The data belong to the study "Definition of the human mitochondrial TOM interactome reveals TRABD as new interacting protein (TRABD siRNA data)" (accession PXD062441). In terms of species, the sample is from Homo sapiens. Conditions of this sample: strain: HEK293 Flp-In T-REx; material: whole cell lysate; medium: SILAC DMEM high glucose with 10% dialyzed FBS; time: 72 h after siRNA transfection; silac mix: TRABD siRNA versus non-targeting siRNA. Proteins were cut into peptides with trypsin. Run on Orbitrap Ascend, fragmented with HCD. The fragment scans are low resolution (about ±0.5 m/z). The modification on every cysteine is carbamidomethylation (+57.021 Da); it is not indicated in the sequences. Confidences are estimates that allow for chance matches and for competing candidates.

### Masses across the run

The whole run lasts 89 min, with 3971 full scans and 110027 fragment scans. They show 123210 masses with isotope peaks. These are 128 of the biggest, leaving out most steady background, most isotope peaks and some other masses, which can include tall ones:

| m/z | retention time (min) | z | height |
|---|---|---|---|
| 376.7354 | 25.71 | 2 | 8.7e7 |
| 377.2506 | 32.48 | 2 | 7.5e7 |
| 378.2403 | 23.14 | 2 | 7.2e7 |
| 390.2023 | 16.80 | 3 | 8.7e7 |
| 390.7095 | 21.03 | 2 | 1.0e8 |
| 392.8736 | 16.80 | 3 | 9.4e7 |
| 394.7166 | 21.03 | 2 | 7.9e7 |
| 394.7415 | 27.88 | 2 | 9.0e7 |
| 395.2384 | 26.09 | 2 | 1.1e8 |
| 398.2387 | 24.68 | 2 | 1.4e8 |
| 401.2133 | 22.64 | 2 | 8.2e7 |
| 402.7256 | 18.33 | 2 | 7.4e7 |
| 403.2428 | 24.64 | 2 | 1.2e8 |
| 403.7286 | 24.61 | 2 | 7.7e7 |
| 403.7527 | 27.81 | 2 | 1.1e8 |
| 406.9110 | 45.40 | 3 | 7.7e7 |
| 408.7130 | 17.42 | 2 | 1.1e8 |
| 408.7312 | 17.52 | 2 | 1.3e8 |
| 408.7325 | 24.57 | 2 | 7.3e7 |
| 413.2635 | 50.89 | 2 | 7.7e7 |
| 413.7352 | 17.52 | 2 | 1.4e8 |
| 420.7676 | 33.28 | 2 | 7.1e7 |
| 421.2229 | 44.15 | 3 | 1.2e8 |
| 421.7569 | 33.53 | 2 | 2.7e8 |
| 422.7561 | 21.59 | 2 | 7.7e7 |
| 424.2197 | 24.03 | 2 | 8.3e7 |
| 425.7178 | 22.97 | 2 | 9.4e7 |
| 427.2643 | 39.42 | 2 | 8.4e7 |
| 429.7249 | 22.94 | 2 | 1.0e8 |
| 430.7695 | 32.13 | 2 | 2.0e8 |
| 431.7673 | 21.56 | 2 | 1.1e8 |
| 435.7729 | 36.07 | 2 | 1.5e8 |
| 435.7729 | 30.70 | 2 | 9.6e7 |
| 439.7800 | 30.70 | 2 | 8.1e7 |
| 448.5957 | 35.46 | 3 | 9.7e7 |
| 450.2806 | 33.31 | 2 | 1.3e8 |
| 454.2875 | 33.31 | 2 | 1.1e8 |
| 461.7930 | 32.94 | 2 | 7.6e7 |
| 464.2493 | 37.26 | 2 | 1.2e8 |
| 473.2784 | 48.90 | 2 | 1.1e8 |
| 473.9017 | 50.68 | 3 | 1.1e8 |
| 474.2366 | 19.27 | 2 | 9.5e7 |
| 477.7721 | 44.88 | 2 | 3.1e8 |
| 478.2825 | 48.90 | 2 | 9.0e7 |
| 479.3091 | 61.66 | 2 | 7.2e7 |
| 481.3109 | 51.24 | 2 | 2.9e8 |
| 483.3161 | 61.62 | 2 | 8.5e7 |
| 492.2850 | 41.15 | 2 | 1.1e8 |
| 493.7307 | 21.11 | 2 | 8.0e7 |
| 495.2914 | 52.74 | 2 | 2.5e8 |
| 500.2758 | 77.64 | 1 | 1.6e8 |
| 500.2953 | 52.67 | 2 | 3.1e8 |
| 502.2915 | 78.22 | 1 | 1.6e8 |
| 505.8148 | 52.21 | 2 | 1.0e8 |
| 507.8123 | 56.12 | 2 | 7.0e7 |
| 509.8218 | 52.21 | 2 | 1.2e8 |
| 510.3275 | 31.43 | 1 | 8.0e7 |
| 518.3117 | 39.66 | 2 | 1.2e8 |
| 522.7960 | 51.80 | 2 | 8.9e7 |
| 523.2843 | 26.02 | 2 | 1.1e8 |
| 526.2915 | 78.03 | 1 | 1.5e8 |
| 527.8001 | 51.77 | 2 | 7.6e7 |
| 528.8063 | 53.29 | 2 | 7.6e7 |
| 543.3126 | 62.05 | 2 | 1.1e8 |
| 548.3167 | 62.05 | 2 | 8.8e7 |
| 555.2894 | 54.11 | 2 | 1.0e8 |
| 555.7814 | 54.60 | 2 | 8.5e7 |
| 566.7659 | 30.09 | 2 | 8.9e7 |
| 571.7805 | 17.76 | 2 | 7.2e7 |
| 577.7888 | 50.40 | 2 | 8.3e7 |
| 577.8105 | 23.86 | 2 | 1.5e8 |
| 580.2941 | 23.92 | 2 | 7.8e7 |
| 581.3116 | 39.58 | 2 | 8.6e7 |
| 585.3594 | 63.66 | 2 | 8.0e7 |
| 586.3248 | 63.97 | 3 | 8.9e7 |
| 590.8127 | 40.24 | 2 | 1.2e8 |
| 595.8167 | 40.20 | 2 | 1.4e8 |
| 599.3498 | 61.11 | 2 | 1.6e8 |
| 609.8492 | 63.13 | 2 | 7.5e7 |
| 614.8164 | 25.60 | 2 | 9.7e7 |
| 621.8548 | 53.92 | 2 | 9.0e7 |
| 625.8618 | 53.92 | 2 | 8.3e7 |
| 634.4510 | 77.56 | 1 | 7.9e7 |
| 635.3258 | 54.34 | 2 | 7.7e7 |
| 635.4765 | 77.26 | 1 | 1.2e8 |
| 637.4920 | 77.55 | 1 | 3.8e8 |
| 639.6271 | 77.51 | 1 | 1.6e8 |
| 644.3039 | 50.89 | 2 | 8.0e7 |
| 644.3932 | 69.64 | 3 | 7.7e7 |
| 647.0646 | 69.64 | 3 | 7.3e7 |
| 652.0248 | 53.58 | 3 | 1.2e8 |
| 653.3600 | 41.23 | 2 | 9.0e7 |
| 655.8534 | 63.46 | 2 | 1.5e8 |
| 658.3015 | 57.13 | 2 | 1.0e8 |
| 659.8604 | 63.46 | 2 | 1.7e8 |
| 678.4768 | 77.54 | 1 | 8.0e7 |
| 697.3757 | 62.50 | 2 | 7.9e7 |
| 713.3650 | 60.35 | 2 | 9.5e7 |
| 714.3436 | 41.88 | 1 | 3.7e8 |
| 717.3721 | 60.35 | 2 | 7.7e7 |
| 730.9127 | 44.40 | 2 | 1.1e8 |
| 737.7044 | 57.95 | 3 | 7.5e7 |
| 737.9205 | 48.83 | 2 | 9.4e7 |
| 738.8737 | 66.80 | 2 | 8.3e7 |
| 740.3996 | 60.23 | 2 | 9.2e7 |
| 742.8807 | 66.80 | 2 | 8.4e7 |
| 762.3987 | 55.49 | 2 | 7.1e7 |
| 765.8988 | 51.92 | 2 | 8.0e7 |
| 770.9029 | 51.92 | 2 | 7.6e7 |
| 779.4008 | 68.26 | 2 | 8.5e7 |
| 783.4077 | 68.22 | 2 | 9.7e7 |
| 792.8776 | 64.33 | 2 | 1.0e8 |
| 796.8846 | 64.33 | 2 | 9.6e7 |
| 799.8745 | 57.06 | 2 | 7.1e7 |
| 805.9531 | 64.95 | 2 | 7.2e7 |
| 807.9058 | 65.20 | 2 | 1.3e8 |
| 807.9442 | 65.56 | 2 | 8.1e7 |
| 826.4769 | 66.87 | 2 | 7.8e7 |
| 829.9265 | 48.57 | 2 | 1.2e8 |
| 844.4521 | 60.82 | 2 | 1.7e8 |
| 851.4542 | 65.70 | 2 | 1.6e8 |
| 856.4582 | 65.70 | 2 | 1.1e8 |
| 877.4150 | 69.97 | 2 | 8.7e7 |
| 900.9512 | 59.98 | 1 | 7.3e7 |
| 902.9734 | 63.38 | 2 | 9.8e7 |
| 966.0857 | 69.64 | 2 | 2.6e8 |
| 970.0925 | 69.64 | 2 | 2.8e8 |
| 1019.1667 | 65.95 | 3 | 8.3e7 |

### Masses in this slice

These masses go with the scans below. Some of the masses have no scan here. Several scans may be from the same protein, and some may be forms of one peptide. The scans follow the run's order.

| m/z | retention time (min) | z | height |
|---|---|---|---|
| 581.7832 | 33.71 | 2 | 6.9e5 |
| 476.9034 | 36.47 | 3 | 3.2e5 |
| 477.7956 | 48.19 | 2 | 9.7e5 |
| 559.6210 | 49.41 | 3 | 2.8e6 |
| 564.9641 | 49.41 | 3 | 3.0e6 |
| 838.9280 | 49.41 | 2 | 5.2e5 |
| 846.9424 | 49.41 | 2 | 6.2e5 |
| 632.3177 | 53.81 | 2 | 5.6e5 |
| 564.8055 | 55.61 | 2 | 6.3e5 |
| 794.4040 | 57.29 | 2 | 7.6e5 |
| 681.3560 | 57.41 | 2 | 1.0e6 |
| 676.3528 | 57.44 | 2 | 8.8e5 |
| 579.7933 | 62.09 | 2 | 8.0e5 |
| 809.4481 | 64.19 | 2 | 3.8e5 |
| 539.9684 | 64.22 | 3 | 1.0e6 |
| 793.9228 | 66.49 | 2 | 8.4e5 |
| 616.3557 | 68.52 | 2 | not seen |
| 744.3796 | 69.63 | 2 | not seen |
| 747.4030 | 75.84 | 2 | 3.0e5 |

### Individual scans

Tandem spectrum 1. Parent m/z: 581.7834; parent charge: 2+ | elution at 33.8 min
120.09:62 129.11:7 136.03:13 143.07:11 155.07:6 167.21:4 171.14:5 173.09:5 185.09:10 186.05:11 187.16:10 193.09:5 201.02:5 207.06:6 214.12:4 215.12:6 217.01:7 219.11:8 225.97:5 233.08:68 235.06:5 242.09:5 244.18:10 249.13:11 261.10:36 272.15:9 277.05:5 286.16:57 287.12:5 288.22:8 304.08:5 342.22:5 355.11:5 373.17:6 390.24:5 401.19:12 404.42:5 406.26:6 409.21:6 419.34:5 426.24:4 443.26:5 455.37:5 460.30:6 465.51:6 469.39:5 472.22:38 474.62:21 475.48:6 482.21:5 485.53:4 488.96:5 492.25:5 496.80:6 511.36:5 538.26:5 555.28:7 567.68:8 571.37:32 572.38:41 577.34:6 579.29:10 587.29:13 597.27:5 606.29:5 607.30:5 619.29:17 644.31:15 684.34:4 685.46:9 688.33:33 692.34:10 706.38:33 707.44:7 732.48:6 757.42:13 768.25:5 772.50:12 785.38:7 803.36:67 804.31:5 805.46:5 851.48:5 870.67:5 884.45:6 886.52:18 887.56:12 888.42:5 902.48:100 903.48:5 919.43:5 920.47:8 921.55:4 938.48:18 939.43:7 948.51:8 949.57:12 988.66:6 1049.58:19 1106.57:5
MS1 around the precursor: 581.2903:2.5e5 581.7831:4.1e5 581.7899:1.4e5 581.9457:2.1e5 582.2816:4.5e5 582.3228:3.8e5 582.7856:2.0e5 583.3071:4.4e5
Assigned peaks:
- 185.09: y1
- 286.16: y2
- 401.19: y3
- 472.22: y4
- 587.29: y5
- 688.33: y6
- 803.36: y7
- 902.48: y8
- 1049.58: y9
- 261.10: b2
- 167.21: y1-H2O
- 785.38: y7-H2O
- 884.45: y8-H2O
- 244.18: b2-NH3
- 342.22: b3-H2O
- 233.08: a2
- 572.38: parent-H2O²⁺
- 120.09: immonium F
- 804.31: y7 13C
- 903.48: y8 13C
Assignment: LFVDTDADTR(+10.01) (confidence 99%)
Protein: Uridine-cytidine kinase 2 (UCK2, Q9BZX2)

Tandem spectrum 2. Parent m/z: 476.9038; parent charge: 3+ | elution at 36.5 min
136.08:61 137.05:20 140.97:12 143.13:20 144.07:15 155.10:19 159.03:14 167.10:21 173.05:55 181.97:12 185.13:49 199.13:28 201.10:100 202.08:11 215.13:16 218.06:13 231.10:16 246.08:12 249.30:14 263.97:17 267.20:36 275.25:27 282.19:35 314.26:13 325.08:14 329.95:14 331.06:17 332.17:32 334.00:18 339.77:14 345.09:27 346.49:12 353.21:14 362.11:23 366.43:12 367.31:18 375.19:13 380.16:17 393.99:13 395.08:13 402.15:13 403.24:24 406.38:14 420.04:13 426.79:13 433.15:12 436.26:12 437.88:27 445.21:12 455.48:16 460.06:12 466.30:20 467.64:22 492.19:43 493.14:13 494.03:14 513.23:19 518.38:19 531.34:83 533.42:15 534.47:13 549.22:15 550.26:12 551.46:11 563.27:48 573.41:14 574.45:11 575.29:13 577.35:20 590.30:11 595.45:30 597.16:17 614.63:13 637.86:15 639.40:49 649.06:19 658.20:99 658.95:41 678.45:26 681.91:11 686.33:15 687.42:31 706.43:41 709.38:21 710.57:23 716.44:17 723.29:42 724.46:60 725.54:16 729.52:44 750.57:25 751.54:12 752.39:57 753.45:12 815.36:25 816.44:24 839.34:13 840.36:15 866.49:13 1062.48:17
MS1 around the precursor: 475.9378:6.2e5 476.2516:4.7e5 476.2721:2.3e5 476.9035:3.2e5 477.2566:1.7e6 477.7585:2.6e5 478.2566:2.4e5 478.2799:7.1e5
Assigned peaks:
- 185.13: y1
- 332.17: y2
- 492.19: y3
- 563.27: y4
- 282.19: y4²⁺
- 723.29: y5
- 362.11: y5²⁺
- 426.79: y6²⁺
- 1062.48: y8
- 658.20: y10²⁺
- 201.10: b2
- 367.31: b3
- 577.35: b5
- 706.43: b6
- 866.49: b7
- 549.22: b9²⁺
- 173.05: a2
- 167.10: y1-H2O or y2²⁺
- 493.14: y3 13C
Assignment: LSR(+10.01)PLECACFR(+10.01) (confidence 99%)
Protein: Ras-related GTP-binding protein A (RRAGA, Q7L523)

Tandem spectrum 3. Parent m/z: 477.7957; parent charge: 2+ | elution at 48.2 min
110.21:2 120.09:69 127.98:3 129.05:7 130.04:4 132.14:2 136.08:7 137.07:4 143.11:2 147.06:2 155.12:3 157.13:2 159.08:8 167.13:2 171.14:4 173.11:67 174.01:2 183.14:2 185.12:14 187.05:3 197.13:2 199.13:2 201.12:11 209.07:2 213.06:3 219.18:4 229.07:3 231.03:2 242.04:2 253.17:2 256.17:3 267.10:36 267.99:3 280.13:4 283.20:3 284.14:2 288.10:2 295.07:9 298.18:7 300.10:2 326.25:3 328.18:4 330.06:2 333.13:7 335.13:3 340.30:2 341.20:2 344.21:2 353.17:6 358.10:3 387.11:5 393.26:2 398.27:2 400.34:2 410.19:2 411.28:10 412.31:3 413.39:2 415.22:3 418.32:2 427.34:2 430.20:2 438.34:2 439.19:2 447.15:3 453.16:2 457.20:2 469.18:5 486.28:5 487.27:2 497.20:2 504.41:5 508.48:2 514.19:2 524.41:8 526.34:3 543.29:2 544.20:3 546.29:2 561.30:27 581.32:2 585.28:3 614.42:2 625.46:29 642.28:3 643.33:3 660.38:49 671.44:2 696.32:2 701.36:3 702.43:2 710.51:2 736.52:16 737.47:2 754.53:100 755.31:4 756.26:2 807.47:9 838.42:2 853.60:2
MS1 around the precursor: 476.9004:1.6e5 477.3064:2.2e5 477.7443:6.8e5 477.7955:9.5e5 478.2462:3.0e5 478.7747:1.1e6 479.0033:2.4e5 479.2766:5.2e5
Assigned peaks:
- 185.12: y1
- 298.18: y2
- 411.28: y3
- 524.41: y4
- 625.46: y5
- 754.53: y6
- 853.60: y7
- 201.12: b2
- 167.13: y1-H2O
- 393.26: y3-H2O
- 736.52: y6-H2O
- 526.34: b5-H2O
- 173.11: a2
- 412.31: y3 13C
Assignment: TVETLLLR(+10.01) (confidence 99%)
Protein: Complex I assembly factor ACAD9, mitochondrial (ACAD9, Q9H845)

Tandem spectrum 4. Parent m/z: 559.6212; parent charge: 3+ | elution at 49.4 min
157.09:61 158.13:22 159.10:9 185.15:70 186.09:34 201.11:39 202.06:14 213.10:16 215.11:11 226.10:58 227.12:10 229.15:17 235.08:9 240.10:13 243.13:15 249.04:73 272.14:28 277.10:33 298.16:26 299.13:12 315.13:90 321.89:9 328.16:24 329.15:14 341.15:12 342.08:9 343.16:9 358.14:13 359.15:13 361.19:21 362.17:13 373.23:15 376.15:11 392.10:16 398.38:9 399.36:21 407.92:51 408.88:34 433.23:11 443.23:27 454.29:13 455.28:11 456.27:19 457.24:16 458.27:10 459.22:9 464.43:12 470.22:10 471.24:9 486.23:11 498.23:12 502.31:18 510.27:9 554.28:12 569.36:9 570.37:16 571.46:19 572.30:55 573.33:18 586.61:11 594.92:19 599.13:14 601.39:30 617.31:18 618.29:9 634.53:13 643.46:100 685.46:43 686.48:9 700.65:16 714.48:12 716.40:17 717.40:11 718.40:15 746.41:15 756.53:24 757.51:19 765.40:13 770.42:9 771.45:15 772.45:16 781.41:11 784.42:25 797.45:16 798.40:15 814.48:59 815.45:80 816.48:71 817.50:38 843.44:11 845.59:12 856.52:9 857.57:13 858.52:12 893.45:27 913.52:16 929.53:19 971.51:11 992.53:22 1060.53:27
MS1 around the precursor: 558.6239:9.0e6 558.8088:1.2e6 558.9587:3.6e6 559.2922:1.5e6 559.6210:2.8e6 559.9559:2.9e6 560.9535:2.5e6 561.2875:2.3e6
Assigned peaks:
- 315.13: y3
- 443.23: y4
- 572.30: y5
- 685.46: y6
- 784.42: y7
- 913.52: y8
- 1060.53: y9
- 594.92: y10²⁺
- 643.46: y11²⁺
- 765.40: y13²⁺
- 277.10: b2
- 392.10: b3
- 617.31: b5
- 893.45: b7
- 992.53: b8
- 201.11: y2-NH3
- 298.16: y3-NH3
- 249.04: a2
- 573.33: y5 13C
- 618.29: b5 13C
- 686.48: y6 13C
Assignment: FEDPKFEVIEKPQA (confidence 99%)
Protein: ATP synthase peripheral stalk subunit F6, mitochondrial (ATP5PF, P18859)

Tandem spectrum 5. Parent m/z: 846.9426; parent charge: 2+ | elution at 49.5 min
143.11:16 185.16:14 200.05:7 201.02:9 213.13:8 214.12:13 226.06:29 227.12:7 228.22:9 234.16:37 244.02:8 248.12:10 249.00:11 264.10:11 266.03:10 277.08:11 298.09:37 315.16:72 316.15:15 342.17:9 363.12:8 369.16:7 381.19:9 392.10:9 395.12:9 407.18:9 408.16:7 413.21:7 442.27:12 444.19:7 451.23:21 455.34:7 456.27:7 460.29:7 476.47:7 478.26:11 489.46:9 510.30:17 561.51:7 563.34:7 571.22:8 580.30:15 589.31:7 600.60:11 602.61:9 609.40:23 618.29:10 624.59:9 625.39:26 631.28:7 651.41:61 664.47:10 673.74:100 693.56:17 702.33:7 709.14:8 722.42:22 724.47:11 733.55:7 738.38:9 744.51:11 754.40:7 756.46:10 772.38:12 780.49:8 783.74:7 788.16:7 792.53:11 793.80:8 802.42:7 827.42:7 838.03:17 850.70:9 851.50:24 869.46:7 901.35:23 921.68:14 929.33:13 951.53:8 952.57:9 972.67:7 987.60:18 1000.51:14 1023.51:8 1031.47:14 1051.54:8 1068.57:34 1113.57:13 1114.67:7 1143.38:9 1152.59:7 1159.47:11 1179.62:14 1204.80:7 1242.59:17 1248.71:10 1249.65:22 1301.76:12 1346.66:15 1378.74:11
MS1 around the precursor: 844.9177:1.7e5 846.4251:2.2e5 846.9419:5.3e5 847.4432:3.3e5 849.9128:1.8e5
Against scan 4, this peptide measures about 16.03 Da heavier. Shared peaks include scan 4's b2, b3 and y3. Shifted by that mass, divided by the ion's charge: that scan's y11²⁺ to 651.41.
Assigned peaks:
- 315.16: y3
- 451.23: y4
- 580.30: y5
- 792.53: y7
- 1068.57: y9
- 1204.80: y10
- 1301.76: y11
- 651.41: y11²⁺
- 709.14: y12²⁺
- 277.08: b2
- 392.10: b3
- 625.39: b5
- 772.38: b6
- 901.35: b7
- 1000.51: b8
- 1113.57: b9
- 1242.59: b10
- 1378.74: b11
- 802.42: b13²⁺
- 200.05: y2-H2O
- 298.09: y3-NH3
- 563.34: y5-NH3
- 1051.54: y9-NH3
- 754.40: b6-H2O
- 838.03: parent-H2O²⁺
- 1114.67: b9 13C
Assignment: FEDPK(+8.01)FEVIEK(+8.01)PQA (confidence 99%)
Protein: ATP synthase peripheral stalk subunit F6, mitochondrial (ATP5PF, P18859)

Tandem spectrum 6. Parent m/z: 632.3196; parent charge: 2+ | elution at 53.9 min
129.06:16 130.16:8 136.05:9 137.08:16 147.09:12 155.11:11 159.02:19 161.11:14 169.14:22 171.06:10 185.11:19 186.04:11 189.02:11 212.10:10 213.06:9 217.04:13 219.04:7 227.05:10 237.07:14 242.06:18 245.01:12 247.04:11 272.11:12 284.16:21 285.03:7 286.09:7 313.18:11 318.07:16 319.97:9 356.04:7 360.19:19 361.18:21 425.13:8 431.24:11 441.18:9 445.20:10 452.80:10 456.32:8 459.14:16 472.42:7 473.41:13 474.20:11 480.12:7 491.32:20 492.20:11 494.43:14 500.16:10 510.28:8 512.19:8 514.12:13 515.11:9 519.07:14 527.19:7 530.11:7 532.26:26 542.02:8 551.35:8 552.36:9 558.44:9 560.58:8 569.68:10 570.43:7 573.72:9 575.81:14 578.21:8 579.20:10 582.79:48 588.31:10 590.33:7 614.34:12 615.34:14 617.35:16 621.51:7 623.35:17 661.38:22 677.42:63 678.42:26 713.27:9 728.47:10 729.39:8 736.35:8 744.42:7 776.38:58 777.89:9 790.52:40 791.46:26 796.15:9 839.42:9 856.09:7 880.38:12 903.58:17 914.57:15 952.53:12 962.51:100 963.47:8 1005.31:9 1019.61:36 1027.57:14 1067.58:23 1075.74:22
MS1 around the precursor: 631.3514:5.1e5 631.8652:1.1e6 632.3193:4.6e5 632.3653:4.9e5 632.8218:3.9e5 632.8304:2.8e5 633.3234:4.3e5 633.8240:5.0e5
Assigned peaks:
- 155.11: y1
- 318.07: y2
- 431.24: y3
- 532.26: y4
- 661.38: y5
- 776.38: y6
- 962.51: y7
- 1075.74: y8
- 189.02: b2
- 137.08: y1-H2O
- 171.06: b2-H2O
- 284.16: b3-H2O
- 161.11: a2
- 623.35: parent-H2O²⁺
- 136.05: immonium Y
- 159.02: immonium W
- 963.47: y7 13C
Assignment: TSIWDETLYK(+8.01) (confidence 99%)
Protein: Ras-related GTP-binding protein A (RRAGA, Q7L523) (or a close relative)

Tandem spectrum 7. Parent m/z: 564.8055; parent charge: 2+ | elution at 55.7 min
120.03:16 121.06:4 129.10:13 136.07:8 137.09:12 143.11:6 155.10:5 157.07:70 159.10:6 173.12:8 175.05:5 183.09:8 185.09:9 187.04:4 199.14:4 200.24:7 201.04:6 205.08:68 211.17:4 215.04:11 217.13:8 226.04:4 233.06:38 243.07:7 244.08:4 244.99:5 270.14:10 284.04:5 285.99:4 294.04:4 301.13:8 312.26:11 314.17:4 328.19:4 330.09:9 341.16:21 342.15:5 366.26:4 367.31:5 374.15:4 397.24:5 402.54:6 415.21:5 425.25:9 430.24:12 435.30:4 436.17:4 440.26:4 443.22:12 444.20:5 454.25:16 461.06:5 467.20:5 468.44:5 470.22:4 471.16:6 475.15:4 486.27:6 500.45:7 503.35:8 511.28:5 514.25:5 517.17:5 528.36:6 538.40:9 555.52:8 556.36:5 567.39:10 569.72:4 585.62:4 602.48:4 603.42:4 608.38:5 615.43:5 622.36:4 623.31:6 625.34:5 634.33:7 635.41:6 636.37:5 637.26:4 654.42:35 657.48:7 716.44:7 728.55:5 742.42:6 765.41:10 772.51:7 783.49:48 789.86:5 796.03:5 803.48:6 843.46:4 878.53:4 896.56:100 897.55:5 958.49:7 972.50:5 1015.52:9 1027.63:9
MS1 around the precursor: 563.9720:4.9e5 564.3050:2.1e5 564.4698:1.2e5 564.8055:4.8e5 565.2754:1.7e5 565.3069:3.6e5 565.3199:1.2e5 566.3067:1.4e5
Assigned peaks:
- 155.10: y1
- 270.14: y2
- 341.16: y3
- 454.25: y4
- 567.39: y5
- 654.42: y6
- 783.49: y7
- 896.56: y8
- 1027.63: y9
- 233.06: b2
- 475.15: b4
- 137.09: y1-H2O
- 765.41: y7-H2O
- 878.53: y8-H2O
- 215.04: b2-H2O
- 328.19: b3-H2O
- 205.08: a2
- 897.55: y8 13C
Assignment: TMLESLIADK(+8.01) (confidence 99%)
Protein: Cytoplasmic FMR1-interacting protein 1 (CYFIP1, Q7L576) (or a close relative)

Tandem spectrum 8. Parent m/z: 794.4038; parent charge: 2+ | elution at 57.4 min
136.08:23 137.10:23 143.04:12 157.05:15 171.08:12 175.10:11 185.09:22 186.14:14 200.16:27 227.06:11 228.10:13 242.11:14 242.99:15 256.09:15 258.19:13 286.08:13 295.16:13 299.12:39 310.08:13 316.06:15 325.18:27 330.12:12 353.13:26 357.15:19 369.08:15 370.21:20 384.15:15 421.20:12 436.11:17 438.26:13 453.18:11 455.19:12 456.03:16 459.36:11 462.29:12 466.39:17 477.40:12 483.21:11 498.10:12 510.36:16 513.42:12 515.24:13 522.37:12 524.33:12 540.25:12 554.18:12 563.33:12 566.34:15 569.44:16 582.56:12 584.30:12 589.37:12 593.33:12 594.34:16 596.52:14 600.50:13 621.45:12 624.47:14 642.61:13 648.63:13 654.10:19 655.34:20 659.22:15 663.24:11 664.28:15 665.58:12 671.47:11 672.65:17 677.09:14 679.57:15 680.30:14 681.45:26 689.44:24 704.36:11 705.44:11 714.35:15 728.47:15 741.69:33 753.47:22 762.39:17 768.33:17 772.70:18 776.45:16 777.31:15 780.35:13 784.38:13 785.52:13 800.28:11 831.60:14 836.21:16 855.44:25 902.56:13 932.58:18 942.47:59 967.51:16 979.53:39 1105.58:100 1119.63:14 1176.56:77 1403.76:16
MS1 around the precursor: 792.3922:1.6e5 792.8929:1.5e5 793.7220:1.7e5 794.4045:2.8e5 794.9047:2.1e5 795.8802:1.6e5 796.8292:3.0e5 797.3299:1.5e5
Assigned peaks:
- 655.34: y5
- 768.33: y6
- 855.44: y7
- 942.47: y8
- 1105.58: y9
- 1176.56: y10
- 299.12: b3
- 483.21: b5
- 157.05: a2
- 185.09: y1 or b2
- 1403.76: y12 or b13
- 136.08: immonium Y
Assignment: ALNLAYSSIYGSYR(+10.01) (confidence 99%)
Protein: Cytoplasmic FMR1-interacting protein 1 (CYFIP1, Q7L576)

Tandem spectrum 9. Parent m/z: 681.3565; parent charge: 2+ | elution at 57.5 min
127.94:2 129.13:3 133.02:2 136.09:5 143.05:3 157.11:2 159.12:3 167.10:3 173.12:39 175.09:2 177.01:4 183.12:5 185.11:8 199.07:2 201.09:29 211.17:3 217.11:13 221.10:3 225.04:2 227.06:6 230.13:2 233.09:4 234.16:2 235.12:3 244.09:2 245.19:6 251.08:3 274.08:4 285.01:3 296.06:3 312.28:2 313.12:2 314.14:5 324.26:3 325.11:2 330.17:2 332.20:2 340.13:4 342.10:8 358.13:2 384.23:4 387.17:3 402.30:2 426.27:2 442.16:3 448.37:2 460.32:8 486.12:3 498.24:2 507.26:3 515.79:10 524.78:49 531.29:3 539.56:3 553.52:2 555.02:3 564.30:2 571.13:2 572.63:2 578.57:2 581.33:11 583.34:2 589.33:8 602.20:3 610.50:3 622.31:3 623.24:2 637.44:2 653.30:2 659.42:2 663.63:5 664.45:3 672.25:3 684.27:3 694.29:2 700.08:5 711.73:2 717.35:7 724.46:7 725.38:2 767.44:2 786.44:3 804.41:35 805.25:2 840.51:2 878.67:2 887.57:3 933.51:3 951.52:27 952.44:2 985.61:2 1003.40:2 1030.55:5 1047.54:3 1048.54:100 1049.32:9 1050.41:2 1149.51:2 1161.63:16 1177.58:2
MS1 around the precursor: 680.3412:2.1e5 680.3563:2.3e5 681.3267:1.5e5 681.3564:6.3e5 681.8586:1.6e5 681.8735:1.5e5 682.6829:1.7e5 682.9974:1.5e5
Assigned peaks:
- 185.11: y1
- 313.12: y2
- 460.32: y3
- 589.33: y4
- 717.35: y5
- 804.41: y6
- 951.52: y7
- 1048.54: y8
- 524.78: y8²⁺
- 1161.63: y9
- 581.33: y9²⁺
- 201.09: b2
- 314.14: b3
- 1177.58: b10
- 167.10: y1-H2O
- 786.44: y6-H2O
- 933.51: y7-H2O
- 1030.55: y8-H2O
- 515.79: y8-H2O²⁺
- 183.12: b2-H2O
- 173.12: a2
- 805.25: y6 13C
- 952.44: y7 13C
Assignment: TVLPFSQEFQR(+10.01) (confidence 99%)
Protein: Cytoplasmic FMR1-interacting protein 1 (CYFIP1, Q7L576)

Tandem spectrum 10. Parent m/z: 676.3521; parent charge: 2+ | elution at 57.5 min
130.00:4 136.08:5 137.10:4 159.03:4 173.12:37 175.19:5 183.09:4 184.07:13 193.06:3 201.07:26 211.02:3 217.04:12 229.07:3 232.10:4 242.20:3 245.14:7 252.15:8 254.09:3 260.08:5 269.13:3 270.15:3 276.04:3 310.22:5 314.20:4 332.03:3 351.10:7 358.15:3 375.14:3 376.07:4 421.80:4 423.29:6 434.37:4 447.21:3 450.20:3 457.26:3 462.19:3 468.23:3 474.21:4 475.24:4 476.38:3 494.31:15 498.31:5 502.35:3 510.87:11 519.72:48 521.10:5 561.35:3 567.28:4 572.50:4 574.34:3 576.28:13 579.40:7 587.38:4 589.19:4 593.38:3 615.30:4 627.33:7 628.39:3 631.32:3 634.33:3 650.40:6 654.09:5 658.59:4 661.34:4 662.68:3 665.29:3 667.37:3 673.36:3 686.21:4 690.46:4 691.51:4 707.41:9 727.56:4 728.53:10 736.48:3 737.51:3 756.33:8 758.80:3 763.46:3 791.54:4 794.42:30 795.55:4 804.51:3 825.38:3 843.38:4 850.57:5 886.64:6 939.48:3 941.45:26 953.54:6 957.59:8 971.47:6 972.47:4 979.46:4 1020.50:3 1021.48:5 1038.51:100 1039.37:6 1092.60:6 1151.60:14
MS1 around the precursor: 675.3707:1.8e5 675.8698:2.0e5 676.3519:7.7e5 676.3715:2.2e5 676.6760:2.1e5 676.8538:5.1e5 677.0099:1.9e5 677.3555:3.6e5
Compared with scan 9, the neutral mass is about 10.01 Da lighter. Recurring here: that scan's b2 and b3. Moved by the same mass: scan 9's y1 to 175.19, y3 to 450.20, y4 to 579.40, y5 to 707.41, y6 to 794.42.
Assigned peaks:
- 175.19: y1
- 450.20: y3
- 579.40: y4
- 707.41: y5
- 794.42: y6
- 941.45: y7
- 1038.51: y8
- 519.72: y8²⁺
- 1151.60: y9
- 576.28: y9²⁺
- 201.07: b2
- 314.20: b3
- 1020.50: y8-H2O
- 510.87: y8-H2O²⁺
- 183.09: b2-H2O
- 184.07: b2-NH3
- 627.33: b6-H2O
- 756.33: b7-NH3
- 173.12: a2
- 628.39: b6-H2O 13C
- 795.55: y6 13C
- 1039.37: y8 13C
Assignment: TVLPFSQEFQR (confidence 99%)
Protein: Cytoplasmic FMR1-interacting protein 1 (CYFIP1, Q7L576)

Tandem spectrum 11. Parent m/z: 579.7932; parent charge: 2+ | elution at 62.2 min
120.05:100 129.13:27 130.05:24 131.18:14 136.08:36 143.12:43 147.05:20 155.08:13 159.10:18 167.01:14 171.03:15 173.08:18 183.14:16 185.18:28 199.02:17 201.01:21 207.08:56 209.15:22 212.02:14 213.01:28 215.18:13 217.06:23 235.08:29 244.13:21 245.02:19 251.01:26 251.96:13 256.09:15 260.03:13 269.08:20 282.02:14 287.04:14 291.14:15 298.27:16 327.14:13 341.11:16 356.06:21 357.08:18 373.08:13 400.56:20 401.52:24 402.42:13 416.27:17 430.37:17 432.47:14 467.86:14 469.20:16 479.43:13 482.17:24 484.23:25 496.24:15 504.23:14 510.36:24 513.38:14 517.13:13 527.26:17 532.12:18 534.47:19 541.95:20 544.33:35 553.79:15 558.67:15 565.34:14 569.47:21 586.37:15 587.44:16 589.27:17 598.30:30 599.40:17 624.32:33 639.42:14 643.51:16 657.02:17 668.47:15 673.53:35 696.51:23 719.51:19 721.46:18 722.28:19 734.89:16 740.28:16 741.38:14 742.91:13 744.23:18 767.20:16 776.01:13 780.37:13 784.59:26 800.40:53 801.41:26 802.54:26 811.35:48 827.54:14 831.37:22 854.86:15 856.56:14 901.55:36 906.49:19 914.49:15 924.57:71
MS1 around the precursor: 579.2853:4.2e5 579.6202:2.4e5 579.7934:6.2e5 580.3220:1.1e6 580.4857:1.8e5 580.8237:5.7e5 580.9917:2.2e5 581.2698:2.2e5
Assigned peaks:
- 185.18: y1
- 484.23: y3
- 811.35: y6
- 924.57: y7
- 235.08: b2
- 906.49: y7-H2O
- 217.06: b2-H2O
- 207.08: a2
- 120.05: immonium F
- 159.10: immonium W
Assignment: SFLDDPIWR(+10.01) (confidence 99%)
Protein: Cytoplasmic FMR1-interacting protein 1 (CYFIP1, Q7L576)

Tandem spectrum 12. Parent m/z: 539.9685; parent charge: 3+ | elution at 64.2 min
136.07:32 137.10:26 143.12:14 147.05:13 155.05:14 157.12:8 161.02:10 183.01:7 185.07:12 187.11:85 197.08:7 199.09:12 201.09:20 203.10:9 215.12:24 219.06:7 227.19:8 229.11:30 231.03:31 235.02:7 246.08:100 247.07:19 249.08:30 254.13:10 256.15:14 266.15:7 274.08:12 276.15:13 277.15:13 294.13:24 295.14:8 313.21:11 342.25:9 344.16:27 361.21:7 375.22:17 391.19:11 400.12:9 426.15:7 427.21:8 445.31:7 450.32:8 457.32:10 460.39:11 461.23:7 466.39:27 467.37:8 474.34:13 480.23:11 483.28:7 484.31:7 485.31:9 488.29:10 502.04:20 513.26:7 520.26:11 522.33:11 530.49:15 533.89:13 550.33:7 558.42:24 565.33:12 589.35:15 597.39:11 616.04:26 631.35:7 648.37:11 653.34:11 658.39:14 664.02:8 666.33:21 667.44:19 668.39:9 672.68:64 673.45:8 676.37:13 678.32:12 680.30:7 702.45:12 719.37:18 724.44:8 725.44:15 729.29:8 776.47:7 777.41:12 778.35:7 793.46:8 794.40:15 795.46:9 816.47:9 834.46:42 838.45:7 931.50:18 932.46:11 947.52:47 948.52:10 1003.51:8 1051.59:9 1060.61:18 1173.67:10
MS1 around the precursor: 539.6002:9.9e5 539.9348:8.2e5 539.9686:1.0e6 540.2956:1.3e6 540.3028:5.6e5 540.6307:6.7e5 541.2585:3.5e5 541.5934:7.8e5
Assigned peaks:
- 155.05: y1
- 254.13: y2
- 391.19: y3
- 520.26: y4
- 648.37: y5
- 719.37: y6
- 834.46: y7
- 947.52: y8
- 474.34: y8²⁺
- 1060.61: y9
- 1173.67: y10
- 215.12: b2
- 445.31: b4
- 558.42: b5
- 450.32: b8²⁺
- 631.35: y5-NH3
- 197.08: b2-H2O
- 427.21: b4-H2O
- 187.11: a2
- 702.45: y12²⁺ or y6-NH3
- 948.52: y8 13C
Assignment: TLTELILDAQEHVK(+8.01) (confidence 99%)
Protein: Nucleolar transcription factor 1 (UBTF, P17480)

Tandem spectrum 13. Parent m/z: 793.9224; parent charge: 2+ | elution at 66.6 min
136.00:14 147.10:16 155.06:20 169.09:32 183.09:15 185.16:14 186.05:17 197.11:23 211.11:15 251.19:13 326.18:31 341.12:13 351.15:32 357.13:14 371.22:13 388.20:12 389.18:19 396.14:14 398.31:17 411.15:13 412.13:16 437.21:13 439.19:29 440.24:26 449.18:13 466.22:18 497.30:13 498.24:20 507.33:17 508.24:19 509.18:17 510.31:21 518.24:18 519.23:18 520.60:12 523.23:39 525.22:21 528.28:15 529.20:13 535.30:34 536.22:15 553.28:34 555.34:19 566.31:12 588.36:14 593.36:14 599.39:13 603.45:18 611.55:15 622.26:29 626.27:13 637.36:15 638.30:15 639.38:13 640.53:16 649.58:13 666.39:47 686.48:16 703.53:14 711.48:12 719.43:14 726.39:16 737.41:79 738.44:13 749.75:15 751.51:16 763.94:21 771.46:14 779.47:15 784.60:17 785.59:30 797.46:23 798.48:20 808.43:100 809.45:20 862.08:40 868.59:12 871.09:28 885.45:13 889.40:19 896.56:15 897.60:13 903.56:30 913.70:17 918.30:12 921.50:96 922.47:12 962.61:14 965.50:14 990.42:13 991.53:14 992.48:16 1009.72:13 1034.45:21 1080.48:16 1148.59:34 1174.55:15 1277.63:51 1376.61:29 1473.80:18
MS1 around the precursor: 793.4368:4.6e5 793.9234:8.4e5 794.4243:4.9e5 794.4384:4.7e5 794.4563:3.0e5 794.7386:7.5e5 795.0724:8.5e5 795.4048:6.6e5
Assigned peaks:
- 147.10: y1
- 351.15: y3
- 466.22: y4
- 523.23: y5
- 622.26: y6
- 808.43: y8
- 921.50: y9
- 1034.45: y10
- 1148.59: y11
- 1277.63: y12
- 1376.61: y13
- 1473.80: y14
- 737.41: y14²⁺
- 211.11: b2
- 439.19: b4
- 553.28: b5
- 666.39: b6
- 779.47: b7
- 965.50: b9
- 449.18: y4-NH3
- 535.30: b5-H2O
- 183.09: a2
- 411.15: a4
- 525.22: a5
- 638.30: a6
- 809.45: y8 13C
- 922.47: y9 13C
Assignment: IPVENILGEVGDGFK (confidence 99%)
Protein: Complex I assembly factor ACAD9, mitochondrial (ACAD9, Q9H845)

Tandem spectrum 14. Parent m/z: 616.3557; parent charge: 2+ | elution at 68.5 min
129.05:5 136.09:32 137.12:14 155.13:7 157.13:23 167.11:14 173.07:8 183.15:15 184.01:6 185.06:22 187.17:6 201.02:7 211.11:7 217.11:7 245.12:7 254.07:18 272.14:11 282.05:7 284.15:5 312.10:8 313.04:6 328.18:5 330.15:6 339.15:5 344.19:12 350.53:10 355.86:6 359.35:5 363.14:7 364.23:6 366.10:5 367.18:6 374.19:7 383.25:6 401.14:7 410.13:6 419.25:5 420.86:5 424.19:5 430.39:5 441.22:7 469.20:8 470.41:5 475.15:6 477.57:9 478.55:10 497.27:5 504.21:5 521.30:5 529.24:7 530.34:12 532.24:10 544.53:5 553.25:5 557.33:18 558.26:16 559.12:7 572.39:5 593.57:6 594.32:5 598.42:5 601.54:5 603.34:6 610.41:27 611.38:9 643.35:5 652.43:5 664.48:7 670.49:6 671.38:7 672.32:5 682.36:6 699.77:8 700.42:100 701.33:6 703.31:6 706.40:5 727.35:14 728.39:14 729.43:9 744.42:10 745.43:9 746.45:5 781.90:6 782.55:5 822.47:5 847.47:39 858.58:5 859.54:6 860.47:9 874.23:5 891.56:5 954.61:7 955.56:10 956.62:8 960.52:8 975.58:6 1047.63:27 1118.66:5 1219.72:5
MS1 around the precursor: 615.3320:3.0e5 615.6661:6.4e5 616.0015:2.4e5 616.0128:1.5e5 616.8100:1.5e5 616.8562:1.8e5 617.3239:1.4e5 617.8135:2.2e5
Assigned peaks:
- 419.25: y3
- 603.34: y5
- 700.42: y6
- 847.47: y7
- 1118.66: y10
- 367.18: b4-H2O
- 157.13: a2
- 167.11: b2-H2O or y1-H2O
- 185.06: y1 or b2
- 254.07: b3-H2O or y2-H2O
- 272.14: y2 or b3
- 532.24: y4 or b5
- 1047.63: y9 or b10
- 701.33: y6 13C
Assignment: LASLFPALFSR(+10.01) (confidence 99%)
Protein: Multiple inositol polyphosphate phosphatase 1 (MINPP1, Q9UNW1)

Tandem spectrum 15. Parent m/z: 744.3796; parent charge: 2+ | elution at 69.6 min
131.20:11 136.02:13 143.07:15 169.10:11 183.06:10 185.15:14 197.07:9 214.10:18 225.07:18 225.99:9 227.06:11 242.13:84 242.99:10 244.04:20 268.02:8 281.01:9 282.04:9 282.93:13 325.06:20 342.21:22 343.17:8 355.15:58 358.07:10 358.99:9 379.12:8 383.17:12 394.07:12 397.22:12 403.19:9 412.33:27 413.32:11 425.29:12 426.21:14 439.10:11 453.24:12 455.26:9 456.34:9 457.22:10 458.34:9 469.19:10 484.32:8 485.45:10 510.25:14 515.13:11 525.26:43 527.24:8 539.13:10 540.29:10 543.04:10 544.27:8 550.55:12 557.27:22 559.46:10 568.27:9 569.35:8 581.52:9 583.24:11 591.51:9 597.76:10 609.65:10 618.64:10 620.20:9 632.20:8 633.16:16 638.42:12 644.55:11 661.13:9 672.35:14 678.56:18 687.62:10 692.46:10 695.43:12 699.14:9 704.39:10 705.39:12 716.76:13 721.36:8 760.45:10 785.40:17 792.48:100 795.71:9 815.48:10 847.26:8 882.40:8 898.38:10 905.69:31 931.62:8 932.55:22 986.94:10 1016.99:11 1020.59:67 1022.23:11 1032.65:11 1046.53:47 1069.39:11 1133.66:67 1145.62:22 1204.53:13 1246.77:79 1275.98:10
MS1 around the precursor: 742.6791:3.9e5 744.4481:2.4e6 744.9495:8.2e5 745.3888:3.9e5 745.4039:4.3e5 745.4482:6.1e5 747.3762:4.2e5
Assigned peaks:
- 185.15: y1
- 397.22: y3
- 557.27: y4
- 672.35: y5
- 785.40: y6
- 932.55: y7
- 1046.53: y8
- 1145.62: y9
- 244.04: b2
- 343.17: b3
- 1204.53: b10
- 227.06: b2-NH3
- 425.29: b4-NH3
Assignment: ENVVNFIDCLVR(+10.01) (confidence 90%)
Protein: Origin recognition complex subunit 3 (ORC3, Q9UBD5)

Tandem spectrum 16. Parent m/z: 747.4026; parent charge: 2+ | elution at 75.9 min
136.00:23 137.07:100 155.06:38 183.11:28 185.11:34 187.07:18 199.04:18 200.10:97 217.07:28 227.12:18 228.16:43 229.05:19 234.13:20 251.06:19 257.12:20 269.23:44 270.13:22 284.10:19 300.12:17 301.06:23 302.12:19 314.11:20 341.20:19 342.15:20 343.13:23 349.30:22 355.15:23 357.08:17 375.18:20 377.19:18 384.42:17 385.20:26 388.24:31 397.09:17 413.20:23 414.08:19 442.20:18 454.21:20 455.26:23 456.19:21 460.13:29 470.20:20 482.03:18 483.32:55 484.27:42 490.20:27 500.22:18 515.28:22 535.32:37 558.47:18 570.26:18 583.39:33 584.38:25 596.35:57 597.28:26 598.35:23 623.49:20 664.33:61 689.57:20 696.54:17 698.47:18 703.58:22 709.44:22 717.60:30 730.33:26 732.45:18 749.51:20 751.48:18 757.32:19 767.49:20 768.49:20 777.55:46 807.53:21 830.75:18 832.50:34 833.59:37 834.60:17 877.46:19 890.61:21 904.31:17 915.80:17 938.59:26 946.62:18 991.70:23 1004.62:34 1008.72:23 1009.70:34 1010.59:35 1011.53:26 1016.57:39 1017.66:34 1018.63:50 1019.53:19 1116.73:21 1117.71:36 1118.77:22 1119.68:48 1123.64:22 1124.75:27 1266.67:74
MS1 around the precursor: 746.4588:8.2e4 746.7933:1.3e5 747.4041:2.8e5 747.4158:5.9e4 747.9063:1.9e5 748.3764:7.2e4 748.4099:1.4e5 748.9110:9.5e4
Assigned peaks:
- 388.24: y3
- 535.32: y4
- 664.33: y5
- 777.55: y6
- 890.61: y7
- 1004.62: y8
- 1119.68: y9
- 1266.67: y10
- 228.16: b2
- 375.18: b3
- 490.20: b4
- 200.10: a2
Assignment: NLFDNLIEFLQK (confidence 99%)
Protein: Origin recognition complex subunit 3 (ORC3, Q9UBD5)

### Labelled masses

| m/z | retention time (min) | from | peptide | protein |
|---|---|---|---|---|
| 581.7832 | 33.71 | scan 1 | LFVDTDADTR(+10.01) | UCK2 |
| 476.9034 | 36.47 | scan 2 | LSR(+10.01)PLECACFR(+10.01) | RRAGA |
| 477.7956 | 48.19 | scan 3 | TVETLLLR(+10.01) | ACAD9 |
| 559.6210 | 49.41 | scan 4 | FEDPKFEVIEKPQA | ATP5PF |
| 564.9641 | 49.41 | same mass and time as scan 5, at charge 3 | FEDPK(+8.01)FEVIEK(+8.01)PQA | ATP5PF |
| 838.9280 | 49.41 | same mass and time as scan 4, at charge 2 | FEDPKFEVIEKPQA | ATP5PF |
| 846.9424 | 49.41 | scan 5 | FEDPK(+8.01)FEVIEK(+8.01)PQA | ATP5PF |
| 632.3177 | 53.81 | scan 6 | TSIWDETLYK(+8.01) | RRAGA (or a close relative) |
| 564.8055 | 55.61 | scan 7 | TMLESLIADK(+8.01) | CYFIP1 (or a close relative) |
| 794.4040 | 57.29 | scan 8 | ALNLAYSSIYGSYR(+10.01) | CYFIP1 |
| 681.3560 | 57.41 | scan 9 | TVLPFSQEFQR(+10.01) | CYFIP1 |
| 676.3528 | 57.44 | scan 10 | TVLPFSQEFQR | CYFIP1 |
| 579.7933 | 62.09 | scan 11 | SFLDDPIWR(+10.01) | CYFIP1 |
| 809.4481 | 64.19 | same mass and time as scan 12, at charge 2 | TLTELILDAQEHVK(+8.01) | UBTF |
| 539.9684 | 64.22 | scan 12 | TLTELILDAQEHVK(+8.01) | UBTF |
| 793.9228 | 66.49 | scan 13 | IPVENILGEVGDGFK | ACAD9 |
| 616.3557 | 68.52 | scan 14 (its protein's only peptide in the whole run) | LASLFPALFSR(+10.01) | MINPP1 (rests on one peptide) |
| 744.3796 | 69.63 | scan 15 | ENVVNFIDCLVR(+10.01) | ORC3 |
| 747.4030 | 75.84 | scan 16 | NLFDNLIEFLQK | ORC3 |

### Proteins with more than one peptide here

- Scans 2 and 6: 2 peptides of Ras-related GTP-binding protein A (RRAGA, Q7L523). These scans cover residues 151-171 of its 313 residues. 1 of the peptides could also come from a close relative.
- Scans 3 and 13: 2 peptides of Complex I assembly factor ACAD9, mitochondrial (ACAD9, Q9H845). These scans cover residues 280-294 and 511-518 of its 621 residues.
- Scans 7, 8, 9, 10 and 11: 4 peptides of Cytoplasmic FMR1-interacting protein 1 (CYFIP1, Q7L576). These scans cover residues 564-573, 867-877, 893-906 and 1102-1110 of its 1253 residues. 1 of the peptides could also come from a close relative.
- Scans 15 and 16: 2 peptides of Origin recognition complex subunit 3 (ORC3, Q9UBD5). These scans cover residues 68-79 and 553-564 of its 711 residues.